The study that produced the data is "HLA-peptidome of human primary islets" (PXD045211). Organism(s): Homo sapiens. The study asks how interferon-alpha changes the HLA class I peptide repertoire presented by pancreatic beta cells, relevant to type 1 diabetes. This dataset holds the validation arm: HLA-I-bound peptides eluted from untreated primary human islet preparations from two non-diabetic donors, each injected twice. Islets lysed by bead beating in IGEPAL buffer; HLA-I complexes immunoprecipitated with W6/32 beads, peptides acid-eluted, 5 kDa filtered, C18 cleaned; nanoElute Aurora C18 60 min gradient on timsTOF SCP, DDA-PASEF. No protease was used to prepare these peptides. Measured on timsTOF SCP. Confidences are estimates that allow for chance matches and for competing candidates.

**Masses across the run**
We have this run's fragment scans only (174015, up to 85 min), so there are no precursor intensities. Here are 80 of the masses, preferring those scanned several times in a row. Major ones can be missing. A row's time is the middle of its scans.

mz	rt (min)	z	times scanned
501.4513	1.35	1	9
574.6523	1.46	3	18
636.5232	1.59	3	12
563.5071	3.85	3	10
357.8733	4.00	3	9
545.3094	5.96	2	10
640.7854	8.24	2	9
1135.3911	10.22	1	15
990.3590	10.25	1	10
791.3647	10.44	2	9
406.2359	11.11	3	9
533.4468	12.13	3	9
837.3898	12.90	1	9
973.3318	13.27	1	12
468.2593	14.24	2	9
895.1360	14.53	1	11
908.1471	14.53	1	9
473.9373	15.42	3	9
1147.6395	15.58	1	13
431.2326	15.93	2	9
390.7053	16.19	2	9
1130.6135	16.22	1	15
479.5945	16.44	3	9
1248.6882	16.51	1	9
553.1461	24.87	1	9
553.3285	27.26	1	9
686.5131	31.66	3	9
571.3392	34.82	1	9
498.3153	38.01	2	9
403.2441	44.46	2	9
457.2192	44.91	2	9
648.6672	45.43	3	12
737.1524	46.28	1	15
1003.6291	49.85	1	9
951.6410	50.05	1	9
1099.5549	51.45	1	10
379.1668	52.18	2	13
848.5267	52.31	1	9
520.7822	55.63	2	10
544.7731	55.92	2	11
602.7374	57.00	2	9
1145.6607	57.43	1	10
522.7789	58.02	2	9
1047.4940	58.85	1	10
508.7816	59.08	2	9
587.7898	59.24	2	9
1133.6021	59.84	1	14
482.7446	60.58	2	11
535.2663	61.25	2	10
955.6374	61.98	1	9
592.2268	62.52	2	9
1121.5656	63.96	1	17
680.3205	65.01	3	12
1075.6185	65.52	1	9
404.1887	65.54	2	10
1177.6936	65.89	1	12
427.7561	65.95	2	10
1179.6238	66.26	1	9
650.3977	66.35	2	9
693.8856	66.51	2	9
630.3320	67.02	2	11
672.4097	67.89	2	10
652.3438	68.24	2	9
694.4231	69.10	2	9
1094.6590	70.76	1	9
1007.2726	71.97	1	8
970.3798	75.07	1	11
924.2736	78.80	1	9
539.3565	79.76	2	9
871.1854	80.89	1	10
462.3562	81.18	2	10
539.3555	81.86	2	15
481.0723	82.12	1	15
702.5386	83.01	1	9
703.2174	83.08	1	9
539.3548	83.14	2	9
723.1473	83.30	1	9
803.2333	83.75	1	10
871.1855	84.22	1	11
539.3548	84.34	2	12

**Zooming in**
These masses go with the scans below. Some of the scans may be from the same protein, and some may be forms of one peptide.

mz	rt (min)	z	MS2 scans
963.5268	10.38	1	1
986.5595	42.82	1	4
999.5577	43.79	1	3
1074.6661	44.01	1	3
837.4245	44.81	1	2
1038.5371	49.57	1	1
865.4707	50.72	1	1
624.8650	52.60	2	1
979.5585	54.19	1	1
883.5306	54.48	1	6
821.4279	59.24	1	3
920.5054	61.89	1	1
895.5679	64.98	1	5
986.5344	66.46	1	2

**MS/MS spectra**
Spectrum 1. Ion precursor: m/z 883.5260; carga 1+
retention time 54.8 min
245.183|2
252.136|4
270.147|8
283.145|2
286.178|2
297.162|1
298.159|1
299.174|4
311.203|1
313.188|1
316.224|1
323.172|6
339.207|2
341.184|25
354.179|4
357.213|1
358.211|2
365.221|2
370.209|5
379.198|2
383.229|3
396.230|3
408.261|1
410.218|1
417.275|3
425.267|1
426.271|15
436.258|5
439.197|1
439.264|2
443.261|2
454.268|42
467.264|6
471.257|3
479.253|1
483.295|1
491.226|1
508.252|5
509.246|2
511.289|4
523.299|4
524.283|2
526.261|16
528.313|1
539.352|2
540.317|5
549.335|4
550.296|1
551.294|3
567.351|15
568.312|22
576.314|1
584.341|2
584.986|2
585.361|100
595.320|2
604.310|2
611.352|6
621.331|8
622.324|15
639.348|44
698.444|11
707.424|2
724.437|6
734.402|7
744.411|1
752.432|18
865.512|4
Proposed peptide: GQIPATALL (0.99)
From: Splicing factor U2AF 65 kDa subunit (U2AF2, P26368)
Peak labels:
245.183: y2
316.224: y3
417.275: y4
585.361: y6
698.444: y7
299.174: b3
396.230: b4
467.264: b5
568.312: b6
639.348: b7
752.432: b8
567.351: y6-H2O
379.198: b4-NH3
550.296: b6-H2O
551.294: b6-NH3
621.331: b7-H2O
622.324: b7-NH3
439.264: a5
540.317: a6
611.352: a7
724.437: a8
865.512: prec-H2O
252.136: internal PAT-H2O
270.147: internal PAT
286.178: internal TAL
339.207: internal QIP
341.184: internal PATA
357.213: internal ATAL
383.229: internal IPAT
454.268: internal PATAL

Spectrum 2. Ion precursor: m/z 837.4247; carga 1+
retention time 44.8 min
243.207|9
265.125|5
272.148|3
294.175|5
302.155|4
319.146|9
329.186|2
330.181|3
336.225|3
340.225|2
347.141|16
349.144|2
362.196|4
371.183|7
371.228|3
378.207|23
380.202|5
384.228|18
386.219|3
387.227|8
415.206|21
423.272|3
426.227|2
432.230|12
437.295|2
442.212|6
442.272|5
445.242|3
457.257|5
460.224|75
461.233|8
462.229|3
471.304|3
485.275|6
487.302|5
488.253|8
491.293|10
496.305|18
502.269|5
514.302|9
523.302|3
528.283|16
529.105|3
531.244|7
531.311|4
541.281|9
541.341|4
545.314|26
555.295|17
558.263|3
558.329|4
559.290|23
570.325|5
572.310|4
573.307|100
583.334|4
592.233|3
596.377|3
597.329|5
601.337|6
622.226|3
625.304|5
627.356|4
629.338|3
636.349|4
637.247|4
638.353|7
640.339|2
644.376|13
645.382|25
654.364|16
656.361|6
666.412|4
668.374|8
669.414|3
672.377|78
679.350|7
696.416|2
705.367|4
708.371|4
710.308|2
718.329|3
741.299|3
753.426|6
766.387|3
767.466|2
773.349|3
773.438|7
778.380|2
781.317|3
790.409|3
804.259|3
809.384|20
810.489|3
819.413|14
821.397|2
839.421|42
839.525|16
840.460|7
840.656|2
Proposed peptide: ASGMILVM[Oxidation] (0.99)
From: Dolichyl-diphosphooligosaccharide--protein glycosyltransferase subunit STT3A (STT3A, P46977)
Peak labels:
265.125: y2
378.207: y3
491.293: y4
679.350: y6
766.387: y7
347.141: b4
460.224: b5
573.307: b6
672.377: b7
558.329: y5-CH4SO
442.212: b5-H2O
555.295: b6-H2O
654.364: b7-H2O
319.146: a4
432.230: a5
545.314: a6
644.376: a7
819.413: prec-H2O
302.155: internal GMI
461.233: b5 isotope
462.229: b5 2nd isotope

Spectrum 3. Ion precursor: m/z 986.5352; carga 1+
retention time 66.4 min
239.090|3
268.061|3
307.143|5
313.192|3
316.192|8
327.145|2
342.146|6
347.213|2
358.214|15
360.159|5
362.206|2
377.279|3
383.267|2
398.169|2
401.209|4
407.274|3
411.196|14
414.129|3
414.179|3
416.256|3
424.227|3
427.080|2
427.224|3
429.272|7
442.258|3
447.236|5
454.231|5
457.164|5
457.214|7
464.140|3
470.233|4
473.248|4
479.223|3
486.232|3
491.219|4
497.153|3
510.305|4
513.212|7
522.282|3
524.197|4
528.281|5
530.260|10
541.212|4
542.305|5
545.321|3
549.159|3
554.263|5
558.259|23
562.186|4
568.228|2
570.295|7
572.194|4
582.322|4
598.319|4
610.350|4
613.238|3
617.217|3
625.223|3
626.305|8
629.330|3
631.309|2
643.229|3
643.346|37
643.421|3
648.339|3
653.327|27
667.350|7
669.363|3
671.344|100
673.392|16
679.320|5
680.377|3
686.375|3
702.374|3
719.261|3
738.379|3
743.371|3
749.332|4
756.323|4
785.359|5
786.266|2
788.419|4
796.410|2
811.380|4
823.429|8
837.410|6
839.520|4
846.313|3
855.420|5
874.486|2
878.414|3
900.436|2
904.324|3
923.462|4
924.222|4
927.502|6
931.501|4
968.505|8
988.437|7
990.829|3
Proposed peptide: TPDPFLPSL (0.99)
From: RNA pseudouridylate synthase domain-containing protein 1 (RPUSD1, Q9UJJ7)
Peak labels:
316.192: y3
429.272: y4
673.392: y6
788.419: y7
411.196: b4
558.259: b5
671.344: b6
855.420: b8
653.327: b6-H2O
837.410: b8-H2O
530.260: a5
643.346: a6
968.505: prec-H2O
358.214: internal PFL
360.159: internal DPF
457.214: internal PDPF
473.248: internal DPFL
542.305: internal PFLPS
570.295: internal PDPFL
667.350: internal PDPFLP

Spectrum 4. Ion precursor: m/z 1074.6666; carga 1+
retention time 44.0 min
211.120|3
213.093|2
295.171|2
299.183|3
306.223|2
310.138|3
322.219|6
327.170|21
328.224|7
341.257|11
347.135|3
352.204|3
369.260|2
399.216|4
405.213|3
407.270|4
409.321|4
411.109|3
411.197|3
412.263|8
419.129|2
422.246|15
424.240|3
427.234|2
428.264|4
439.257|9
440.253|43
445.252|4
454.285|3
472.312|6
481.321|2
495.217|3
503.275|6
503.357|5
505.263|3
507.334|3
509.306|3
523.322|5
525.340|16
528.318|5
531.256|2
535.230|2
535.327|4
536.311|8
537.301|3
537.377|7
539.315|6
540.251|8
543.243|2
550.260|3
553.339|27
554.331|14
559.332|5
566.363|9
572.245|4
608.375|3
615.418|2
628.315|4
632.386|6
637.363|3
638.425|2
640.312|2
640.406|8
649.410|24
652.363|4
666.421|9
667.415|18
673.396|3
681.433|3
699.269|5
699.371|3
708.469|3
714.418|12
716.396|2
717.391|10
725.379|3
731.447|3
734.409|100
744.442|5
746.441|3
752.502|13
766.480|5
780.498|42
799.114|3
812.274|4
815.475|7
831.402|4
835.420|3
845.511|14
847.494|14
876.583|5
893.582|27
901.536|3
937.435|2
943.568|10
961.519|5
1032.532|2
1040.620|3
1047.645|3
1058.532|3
Proposed peptide: KVLPQTILY (0.99)
From: E3 ubiquitin-protein ligase RNF216 (RNF216, Q9NWF9)
Peak labels:
295.171: y2
509.306: y4
637.363: y5
734.409: y6
847.494: y7
341.257: b3
566.363: b5
667.415: b6
780.498: b7
893.582: b8
716.396: y6-H2O
717.391: y6-NH3
649.410: b6-H2O
752.502: a7
327.170: internal PQT
328.224: internal TIL
440.253: internal LPQT
553.339: internal PQTIL

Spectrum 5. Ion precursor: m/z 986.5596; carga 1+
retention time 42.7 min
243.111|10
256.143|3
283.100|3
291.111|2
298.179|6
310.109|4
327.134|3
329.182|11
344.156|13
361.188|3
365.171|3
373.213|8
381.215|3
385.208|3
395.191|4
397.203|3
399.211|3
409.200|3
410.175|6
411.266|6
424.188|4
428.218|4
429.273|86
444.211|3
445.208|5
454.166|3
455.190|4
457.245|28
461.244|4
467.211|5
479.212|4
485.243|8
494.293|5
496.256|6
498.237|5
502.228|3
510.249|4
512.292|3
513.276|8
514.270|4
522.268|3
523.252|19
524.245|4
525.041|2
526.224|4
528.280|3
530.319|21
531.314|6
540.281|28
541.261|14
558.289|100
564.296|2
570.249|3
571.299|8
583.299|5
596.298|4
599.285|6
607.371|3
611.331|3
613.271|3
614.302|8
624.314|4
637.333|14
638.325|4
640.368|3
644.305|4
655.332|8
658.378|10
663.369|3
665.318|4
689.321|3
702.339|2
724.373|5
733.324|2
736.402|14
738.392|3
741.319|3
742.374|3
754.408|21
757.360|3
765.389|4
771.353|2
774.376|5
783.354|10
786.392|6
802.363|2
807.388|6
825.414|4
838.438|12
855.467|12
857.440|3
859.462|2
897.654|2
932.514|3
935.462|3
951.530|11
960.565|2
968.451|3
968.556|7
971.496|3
Proposed peptide: TINQTPVTL (0.99)
From: Splicing factor U2AF 65 kDa subunit (U2AF2, P26368)
Peak labels:
429.273: y4
530.319: y5
658.378: y6
329.182: b3
457.245: b4
558.289: b5
655.332: b6
754.408: b7
855.467: b8
411.266: y4-H2O
640.368: y6-H2O
540.281: b5-H2O
541.261: b5-NH3
637.333: b6-H2O
638.325: b6-NH3
736.402: b7-H2O
838.438: b8-NH3
968.556: prec-H2O
243.111: internal NQ
298.179: internal TPV
344.156: internal NQT
531.314: y5 isotope

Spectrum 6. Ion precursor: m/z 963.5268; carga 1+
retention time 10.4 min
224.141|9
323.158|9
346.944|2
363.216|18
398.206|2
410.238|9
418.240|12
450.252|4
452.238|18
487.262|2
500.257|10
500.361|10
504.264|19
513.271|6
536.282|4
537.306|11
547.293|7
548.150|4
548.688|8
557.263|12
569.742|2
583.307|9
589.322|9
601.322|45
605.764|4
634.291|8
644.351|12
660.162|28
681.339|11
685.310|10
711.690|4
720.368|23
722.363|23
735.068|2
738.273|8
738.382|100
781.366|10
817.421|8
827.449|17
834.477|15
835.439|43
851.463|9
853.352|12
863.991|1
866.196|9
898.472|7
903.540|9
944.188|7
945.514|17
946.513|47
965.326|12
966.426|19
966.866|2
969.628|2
Proposed peptide: KPHPSPTSL (0.99)
From: Endonuclease/exonuclease/phosphatase family domain-containing protein 1 (EEPD1, Q7L9B9)
Peak labels:
504.264: y5
601.322: y6
738.382: y7
835.439: y8
363.216: b3
547.293: b5
644.351: b6
583.307: y6-H2O
720.368: y7-H2O
817.421: y8-H2O
945.514: prec-H2O
946.513: prec-NH3

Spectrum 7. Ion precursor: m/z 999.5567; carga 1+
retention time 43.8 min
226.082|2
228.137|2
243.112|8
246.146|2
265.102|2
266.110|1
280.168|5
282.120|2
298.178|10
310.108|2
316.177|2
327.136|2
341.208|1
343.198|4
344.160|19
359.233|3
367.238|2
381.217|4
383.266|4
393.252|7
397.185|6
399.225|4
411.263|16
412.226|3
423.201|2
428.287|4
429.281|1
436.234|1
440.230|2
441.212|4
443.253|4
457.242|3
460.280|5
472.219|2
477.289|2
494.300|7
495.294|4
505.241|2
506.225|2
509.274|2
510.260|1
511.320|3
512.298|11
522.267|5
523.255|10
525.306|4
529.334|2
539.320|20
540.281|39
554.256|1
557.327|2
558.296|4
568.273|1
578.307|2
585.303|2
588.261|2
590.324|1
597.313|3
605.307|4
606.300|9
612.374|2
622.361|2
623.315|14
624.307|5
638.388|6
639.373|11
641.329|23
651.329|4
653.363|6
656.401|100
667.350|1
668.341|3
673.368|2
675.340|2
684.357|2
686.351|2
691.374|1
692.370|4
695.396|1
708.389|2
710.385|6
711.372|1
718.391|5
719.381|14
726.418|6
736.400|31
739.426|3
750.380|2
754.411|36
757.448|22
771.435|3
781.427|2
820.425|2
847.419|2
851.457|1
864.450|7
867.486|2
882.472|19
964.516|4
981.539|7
Proposed peptide: NQTPVTLQV (0.99)
From: Splicing factor U2AF 65 kDa subunit (U2AF2, P26368)
Peak labels:
246.146: y2
359.233: y3
460.280: y4
656.401: y6
757.448: y7
243.112: b2
344.160: b3
441.212: b4
540.281: b5
641.329: b6
754.411: b7
882.472: b8
228.137: y2-H2O
443.253: y4-NH3
638.388: y6-H2O
639.373: y6-NH3
423.201: b4-H2O
522.267: b5-H2O
523.255: b5-NH3
623.315: b6-H2O
624.307: b6-NH3
736.400: b7-H2O
726.418: a7
981.539: prec-H2O
280.168: internal TPV-H2O
298.178: internal TPV
343.198: internal TLQ
399.225: internal TPVT
411.263: internal PVTL
539.320: internal PVTLQ

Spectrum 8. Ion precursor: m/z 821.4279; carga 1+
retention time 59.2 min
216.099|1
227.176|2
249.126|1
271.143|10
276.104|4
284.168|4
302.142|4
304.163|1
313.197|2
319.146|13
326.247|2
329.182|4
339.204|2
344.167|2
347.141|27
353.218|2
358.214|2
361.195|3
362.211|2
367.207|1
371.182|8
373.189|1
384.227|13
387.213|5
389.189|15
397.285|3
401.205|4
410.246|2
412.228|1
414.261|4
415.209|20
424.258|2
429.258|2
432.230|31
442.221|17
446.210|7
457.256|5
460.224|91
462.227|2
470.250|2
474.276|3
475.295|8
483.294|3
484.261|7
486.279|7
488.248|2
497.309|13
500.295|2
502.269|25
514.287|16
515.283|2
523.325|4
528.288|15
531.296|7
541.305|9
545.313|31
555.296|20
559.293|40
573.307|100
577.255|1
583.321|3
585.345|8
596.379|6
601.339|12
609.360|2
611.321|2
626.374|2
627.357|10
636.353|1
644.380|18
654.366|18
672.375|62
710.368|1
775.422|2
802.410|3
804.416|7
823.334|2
Relative to scan 2, the neutral mass is about 16.00 Da lighter. Recurring here: that scan's b4, b5, b6 and b7. Shifted by that mass: scan 2's y2 to 249.126, y3 to 362.211, y4 to 475.295.
Proposed peptide: ASGMILVM (0.98)
From: Dolichyl-diphosphooligosaccharide--protein glycosyltransferase subunit STT3A (STT3A, P46977)
Peak labels:
249.126: y2
362.211: y3
475.295: y4
216.099: b3
347.141: b4
460.224: b5
573.307: b6
672.375: b7
555.296: b6-H2O
654.366: b7-H2O
319.146: a4
432.230: a5
545.313: a6
644.380: a7
227.176: internal IL
276.104: internal SGM
326.247: internal ILV
358.214: internal MIL
389.189: internal SGMI

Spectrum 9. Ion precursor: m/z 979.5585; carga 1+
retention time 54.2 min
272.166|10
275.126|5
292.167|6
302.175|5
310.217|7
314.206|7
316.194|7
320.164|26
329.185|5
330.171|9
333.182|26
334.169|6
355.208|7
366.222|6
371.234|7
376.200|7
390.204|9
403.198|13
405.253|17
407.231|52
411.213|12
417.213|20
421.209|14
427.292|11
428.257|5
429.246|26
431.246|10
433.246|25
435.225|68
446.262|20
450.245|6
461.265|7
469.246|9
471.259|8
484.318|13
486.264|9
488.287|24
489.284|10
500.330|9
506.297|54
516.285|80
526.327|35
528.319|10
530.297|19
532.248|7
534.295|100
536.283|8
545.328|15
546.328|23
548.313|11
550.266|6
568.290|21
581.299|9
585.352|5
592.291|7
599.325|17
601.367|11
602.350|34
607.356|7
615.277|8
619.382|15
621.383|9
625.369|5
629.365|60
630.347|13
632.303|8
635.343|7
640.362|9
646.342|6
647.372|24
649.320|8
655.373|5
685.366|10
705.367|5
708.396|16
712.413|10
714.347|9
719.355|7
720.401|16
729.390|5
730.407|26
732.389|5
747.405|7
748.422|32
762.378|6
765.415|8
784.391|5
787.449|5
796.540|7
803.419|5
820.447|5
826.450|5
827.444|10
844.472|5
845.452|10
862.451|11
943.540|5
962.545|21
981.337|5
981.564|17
Proposed peptide: TIGYVLTNV (0.99)
From: Cystine/glutamate transporter (SLC7A11, Q9UPY5)
Peak labels:
333.182: y3
446.262: y4
545.328: y5
708.396: y6
765.415: y7
272.166: b3
435.225: b4
534.295: b5
647.372: b6
748.422: b7
862.451: b8
428.257: y4-H2O
429.246: y4-NH3
528.319: y5-NH3
747.405: y7-H2O
417.213: b4-H2O
516.285: b5-H2O
629.365: b6-H2O
730.407: b7-H2O
844.472: b8-H2O
845.452: b8-NH3
407.231: a4
506.297: a5
619.382: a6
962.545: prec-NH3
314.206: internal VLT
320.164: internal GYV
329.185: internal LTN
433.246: internal IGYV

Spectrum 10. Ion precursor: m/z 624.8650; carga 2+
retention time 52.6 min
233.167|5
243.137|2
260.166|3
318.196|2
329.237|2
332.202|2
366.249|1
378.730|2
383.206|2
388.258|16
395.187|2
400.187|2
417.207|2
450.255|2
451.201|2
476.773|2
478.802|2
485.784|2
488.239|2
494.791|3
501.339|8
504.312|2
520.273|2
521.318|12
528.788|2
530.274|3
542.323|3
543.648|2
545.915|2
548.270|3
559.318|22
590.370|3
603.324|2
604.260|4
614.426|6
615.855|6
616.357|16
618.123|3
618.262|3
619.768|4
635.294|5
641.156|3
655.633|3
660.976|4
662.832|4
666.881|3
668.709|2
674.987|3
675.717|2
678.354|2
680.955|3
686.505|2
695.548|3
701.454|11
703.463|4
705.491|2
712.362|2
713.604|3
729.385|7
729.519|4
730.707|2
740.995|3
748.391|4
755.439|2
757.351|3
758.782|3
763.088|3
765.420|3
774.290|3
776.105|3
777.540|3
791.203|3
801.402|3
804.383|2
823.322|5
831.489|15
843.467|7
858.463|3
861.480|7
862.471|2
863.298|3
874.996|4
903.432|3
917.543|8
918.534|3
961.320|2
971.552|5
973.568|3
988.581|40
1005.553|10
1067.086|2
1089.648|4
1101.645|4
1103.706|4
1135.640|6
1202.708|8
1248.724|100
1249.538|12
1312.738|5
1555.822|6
Proposed peptide: FLASESLIKQI (0.99)
From: Large ribosomal subunit protein uL1 (RPL10A, P62906)
Peak labels:
260.166: y2
388.258: y3
501.339: y4
614.426: y5
701.454: y6
917.543: y8
988.581: y9
494.791: y9 2+
1101.645: y10
332.202: b3
548.270: b5
635.294: b6
748.391: b7
861.480: b8
559.318: b10 2+
243.137: y2-NH3
450.255: y8-H2O 2+
485.784: y9-H2O 2+
542.323: y10-H2O 2+
530.274: b5-H2O
843.467: b8-H2O
971.552: b9-H2O
233.167: a2
520.273: a5
615.855: prec-H2O 2+
616.357: prec-NH3 2+
1248.724: prec
862.471: b8 isotope
918.534: y8 isotope

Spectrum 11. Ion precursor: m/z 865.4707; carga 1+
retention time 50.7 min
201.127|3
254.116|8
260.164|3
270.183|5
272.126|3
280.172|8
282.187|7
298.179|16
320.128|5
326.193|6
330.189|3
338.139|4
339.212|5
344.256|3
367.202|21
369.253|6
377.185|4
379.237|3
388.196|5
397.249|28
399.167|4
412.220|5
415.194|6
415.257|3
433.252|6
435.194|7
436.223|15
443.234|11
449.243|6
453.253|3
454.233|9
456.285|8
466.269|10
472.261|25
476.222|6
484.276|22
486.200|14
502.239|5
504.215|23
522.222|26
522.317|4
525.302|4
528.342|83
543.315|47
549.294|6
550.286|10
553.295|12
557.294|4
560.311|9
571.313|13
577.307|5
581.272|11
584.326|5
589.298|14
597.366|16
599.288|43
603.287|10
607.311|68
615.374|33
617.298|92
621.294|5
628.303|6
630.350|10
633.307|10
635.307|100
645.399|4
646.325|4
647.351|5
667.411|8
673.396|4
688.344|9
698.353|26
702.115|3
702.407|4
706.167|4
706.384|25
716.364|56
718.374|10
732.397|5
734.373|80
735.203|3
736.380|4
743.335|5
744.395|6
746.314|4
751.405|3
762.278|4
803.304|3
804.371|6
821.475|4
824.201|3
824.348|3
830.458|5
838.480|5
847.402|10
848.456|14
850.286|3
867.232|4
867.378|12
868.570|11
Proposed peptide: YSSPSIVL (0.85); alternatively YSSPSLVL (0.10)
Leucine and isoleucine cannot be told apart here.
From: Dolichyl-diphosphooligosaccharide--protein glycosyltransferase subunit STT3A (STT3A, P46977) (or a close relative)
Peak labels under the best match:
344.256: y3
528.342: y5
615.374: y6
702.407: y7
338.139: b3
435.194: b4
522.222: b5
635.307: b6
734.373: b7
597.366: y6-H2O
504.215: b5-H2O
617.298: b6-H2O
716.364: b7-H2O
607.311: a6
706.384: a7
201.127: internal SI
254.116: internal SSP-H2O
272.126: internal SSP
280.172: internal PSI-H2O
298.179: internal PSI
397.249: internal PSIV

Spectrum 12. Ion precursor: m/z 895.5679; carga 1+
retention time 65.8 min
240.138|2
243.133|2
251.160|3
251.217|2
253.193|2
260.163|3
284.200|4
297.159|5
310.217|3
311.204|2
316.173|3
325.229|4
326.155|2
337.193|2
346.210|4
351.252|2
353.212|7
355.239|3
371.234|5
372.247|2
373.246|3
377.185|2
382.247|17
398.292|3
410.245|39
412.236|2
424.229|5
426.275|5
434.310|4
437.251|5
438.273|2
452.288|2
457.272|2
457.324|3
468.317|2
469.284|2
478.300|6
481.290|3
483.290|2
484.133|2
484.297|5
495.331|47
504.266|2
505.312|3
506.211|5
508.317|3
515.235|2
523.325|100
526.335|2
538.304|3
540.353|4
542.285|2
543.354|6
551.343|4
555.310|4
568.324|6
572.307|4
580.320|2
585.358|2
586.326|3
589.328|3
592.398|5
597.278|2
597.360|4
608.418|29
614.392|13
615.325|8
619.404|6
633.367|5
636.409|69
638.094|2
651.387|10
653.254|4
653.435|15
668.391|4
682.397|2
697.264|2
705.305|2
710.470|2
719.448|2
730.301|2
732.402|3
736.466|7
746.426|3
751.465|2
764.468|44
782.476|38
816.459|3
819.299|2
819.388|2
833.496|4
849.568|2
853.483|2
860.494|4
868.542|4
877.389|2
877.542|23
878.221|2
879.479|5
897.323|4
Proposed peptide: LPAAGLLQL (0.95)
From: Kelch-like protein 2 (KLHL2, O95198)
Peak labels:
260.163: y2
373.246: y3
543.354: y5
614.392: y6
782.476: y8
353.212: b4
410.245: b5
523.325: b6
636.409: b7
764.468: b8
355.239: y3-H2O
468.317: y4-H2O
526.335: y5-NH3
597.360: y6-NH3
668.391: y7-NH3
505.312: b6-H2O
325.229: a4
382.247: a5
495.331: a6
608.418: a7
736.466: a8
877.542: prec-H2O
240.138: internal PAA
284.200: internal GLL
297.159: internal PAAG

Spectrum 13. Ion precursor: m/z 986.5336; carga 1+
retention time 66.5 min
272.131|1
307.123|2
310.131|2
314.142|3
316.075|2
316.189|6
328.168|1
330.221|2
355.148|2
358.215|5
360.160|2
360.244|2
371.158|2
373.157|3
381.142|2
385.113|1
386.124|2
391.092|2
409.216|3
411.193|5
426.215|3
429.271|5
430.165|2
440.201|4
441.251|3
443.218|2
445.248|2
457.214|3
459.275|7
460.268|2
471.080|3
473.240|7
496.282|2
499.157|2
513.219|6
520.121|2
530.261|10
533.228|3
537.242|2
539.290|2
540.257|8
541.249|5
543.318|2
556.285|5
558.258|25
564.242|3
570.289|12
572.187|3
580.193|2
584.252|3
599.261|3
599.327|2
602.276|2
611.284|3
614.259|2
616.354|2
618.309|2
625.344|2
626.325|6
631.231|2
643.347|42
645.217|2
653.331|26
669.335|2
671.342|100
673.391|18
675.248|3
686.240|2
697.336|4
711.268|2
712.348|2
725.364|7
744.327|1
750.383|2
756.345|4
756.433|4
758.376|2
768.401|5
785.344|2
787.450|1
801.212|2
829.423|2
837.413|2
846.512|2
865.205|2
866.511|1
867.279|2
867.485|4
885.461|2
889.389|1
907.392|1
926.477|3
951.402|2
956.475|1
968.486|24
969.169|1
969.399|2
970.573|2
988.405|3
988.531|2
The same precursor as scan 3 and at about the same time. Shared peaks include scan 3's b4, b5, b6, y3, y4 and y6.
Proposed peptide: TPDPFLPSL (0.99)
From: RNA pseudouridylate synthase domain-containing protein 1 (RPUSD1, Q9UJJ7)
Peak labels:
316.189: y3
429.271: y4
673.391: y6
885.461: y8
314.142: b3
411.193: b4
558.258: b5
671.342: b6
768.401: b7
867.485: y8-H2O
540.257: b5-H2O
653.331: b6-H2O
750.383: b7-H2O
837.413: b8-H2O
530.261: a5
643.347: a6
968.486: prec-H2O
358.215: internal PFL
360.160: internal DPF
445.248: internal FLPS
457.214: internal PDPF
473.240: internal DPFL
570.289: internal PDPFL

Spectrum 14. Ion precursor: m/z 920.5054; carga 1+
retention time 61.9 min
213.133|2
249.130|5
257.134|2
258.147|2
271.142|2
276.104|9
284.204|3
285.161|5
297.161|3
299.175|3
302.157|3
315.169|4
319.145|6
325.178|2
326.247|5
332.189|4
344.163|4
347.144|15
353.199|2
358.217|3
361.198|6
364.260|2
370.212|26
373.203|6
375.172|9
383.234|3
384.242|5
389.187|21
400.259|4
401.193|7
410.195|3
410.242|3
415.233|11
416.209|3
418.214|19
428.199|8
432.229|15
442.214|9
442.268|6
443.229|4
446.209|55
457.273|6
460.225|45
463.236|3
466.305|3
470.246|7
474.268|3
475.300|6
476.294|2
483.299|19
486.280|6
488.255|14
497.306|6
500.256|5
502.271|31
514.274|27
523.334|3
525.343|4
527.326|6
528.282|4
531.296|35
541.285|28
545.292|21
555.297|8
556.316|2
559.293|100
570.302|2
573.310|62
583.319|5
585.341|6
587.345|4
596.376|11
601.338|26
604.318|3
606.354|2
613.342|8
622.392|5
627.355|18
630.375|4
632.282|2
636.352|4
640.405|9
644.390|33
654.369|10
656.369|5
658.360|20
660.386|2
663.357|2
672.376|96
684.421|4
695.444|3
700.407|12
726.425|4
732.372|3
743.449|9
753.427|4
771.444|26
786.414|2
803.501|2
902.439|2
Relative to scan 8, this peptide measures about 99.08 Da heavier. Shared peaks include scan 8's y2 and y4. Moved by the same mass: that scan's b3 to 315.169 (b4 here), b4 to 446.209 (b5 here), b5 to 559.293 (b6 here), b6 to 672.376 (b7 here), b7 to 771.444 (b8 here).
Proposed peptide: VASGMILVM (0.98)
From: Dolichyl-diphosphooligosaccharide--protein glycosyltransferase subunit STT3A (STT3A, P46977)
Peak labels:
249.130: y2
475.300: y4
606.354: y5
663.357: y6
258.147: b3
315.169: b4
446.209: b5
559.293: b6
672.376: b7
771.444: b8
732.372: y7-H2O
297.161: b4-H2O
428.199: b5-H2O
541.285: b6-H2O
654.369: b7-H2O
753.427: b8-H2O
418.214: a5
531.296: a6
644.390: a7
743.449: a8
276.104: internal SGM
302.157: internal GMI
326.247: internal ILV
347.144: internal ASGM
358.217: internal MIL
389.187: internal SGMI

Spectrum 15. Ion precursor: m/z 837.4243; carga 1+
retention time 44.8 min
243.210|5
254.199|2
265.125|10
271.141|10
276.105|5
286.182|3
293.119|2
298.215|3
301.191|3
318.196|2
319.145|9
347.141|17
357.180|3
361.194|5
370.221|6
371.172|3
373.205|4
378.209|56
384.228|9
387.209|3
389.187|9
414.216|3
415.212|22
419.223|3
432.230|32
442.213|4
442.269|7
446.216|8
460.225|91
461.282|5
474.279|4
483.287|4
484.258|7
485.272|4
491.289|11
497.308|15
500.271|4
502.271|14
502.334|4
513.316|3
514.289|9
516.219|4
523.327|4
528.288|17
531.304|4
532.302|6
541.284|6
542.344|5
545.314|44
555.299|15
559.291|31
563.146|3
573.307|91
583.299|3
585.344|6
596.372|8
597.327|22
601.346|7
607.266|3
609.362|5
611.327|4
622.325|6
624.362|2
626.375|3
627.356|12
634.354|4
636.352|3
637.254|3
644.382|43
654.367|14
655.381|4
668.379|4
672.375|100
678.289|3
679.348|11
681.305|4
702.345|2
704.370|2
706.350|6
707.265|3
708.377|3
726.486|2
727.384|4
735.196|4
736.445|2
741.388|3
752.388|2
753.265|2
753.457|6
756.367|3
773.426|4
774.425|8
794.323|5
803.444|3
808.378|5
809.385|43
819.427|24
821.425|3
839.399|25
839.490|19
Same precursor as scan 2 and at about the same time. The peaks in common include scan 2's b4, b5, b6, b7, y2, y3, y4 and y6.
Proposed peptide: ASGMILVM[Oxidation] (0.99)
From: Dolichyl-diphosphooligosaccharide--protein glycosyltransferase subunit STT3A (STT3A, P46977)
Peak labels:
265.125: y2
378.209: y3
491.289: y4
622.325: y5
679.348: y6
347.141: b4
460.225: b5
573.307: b6
672.375: b7
442.213: b5-H2O
555.299: b6-H2O
654.367: b7-H2O
319.145: a4
432.230: a5
545.314: a6
644.382: a7
773.426: prec-CH4SO
819.427: prec-H2O
276.105: internal SGM
389.187: internal SGMI
655.381: b7-H2O isotope

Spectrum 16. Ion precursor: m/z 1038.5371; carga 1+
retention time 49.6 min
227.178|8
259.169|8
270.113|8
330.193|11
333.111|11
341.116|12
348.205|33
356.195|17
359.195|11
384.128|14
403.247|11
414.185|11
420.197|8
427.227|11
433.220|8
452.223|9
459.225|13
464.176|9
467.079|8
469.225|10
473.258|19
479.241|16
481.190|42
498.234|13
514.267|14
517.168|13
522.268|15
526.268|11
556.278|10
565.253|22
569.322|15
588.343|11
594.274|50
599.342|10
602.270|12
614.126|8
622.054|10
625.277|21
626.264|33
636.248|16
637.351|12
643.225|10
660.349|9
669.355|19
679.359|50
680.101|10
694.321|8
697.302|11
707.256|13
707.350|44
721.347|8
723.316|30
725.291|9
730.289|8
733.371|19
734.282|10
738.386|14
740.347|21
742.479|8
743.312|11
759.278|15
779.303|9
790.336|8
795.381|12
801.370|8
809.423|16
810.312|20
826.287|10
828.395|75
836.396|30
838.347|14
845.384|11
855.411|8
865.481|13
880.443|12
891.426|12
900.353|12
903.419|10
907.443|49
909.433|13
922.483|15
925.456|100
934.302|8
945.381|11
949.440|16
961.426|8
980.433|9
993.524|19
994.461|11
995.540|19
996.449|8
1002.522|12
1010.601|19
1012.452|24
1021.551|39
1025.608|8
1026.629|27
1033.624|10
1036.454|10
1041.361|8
Proposed peptide: IPHMDIEAL (0.99)
From: Large ribosomal subunit protein uL1 (RPL10A, P62906)
Peak labels:
828.395: y7
925.456: y8
348.205: b3
479.241: b4
594.274: b5
707.350: b6
836.396: b7
907.443: b8
679.359: a6
481.190: internal PHMD
723.316: internal PHMDIE

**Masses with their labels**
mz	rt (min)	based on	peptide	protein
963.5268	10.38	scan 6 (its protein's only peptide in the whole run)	KPHPSPTSL	EEPD1 (rests on one peptide)
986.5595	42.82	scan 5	TINQTPVTL	U2AF2
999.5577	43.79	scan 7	NQTPVTLQV	U2AF2
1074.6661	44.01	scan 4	KVLPQTILY	RNF216
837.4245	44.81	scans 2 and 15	ASGMILVM[Oxidation]	STT3A
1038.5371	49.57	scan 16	IPHMDIEAL	RPL10A
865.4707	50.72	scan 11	YSSPSIVL	STT3A (or a close relative)
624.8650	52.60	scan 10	FLASESLIKQI	RPL10A
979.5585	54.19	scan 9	TIGYVLTNV	SLC7A11
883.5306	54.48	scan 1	GQIPATALL	U2AF2
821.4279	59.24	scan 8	ASGMILVM	STT3A
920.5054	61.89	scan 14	VASGMILVM	STT3A
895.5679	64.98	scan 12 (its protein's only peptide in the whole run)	LPAAGLLQL	KLHL2 (rests on one peptide)
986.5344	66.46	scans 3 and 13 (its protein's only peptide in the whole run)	TPDPFLPSL	RPUSD1 (rests on one peptide)

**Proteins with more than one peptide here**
- Scans 1, 5 and 7: 3 peptides of Splicing factor U2AF 65 kDa subunit (U2AF2, P26368). These scans cover residues 114-122 and 350-360 of its 475 residues.
- Scans 2, 8, 11, 14 and 15: 3 peptides of Dolichyl-diphosphooligosaccharide--protein glycosyltransferase subunit STT3A (STT3A, P46977). These scans cover residues 456-464 and 483-490 of its 705 residues. 1 of the peptides could also come from a close relative.
- Scans 10 and 16: 2 peptides of Large ribosomal subunit protein uL1 (RPL10A, P62906). These scans cover residues 82-90 and 110-120 of its 217 residues.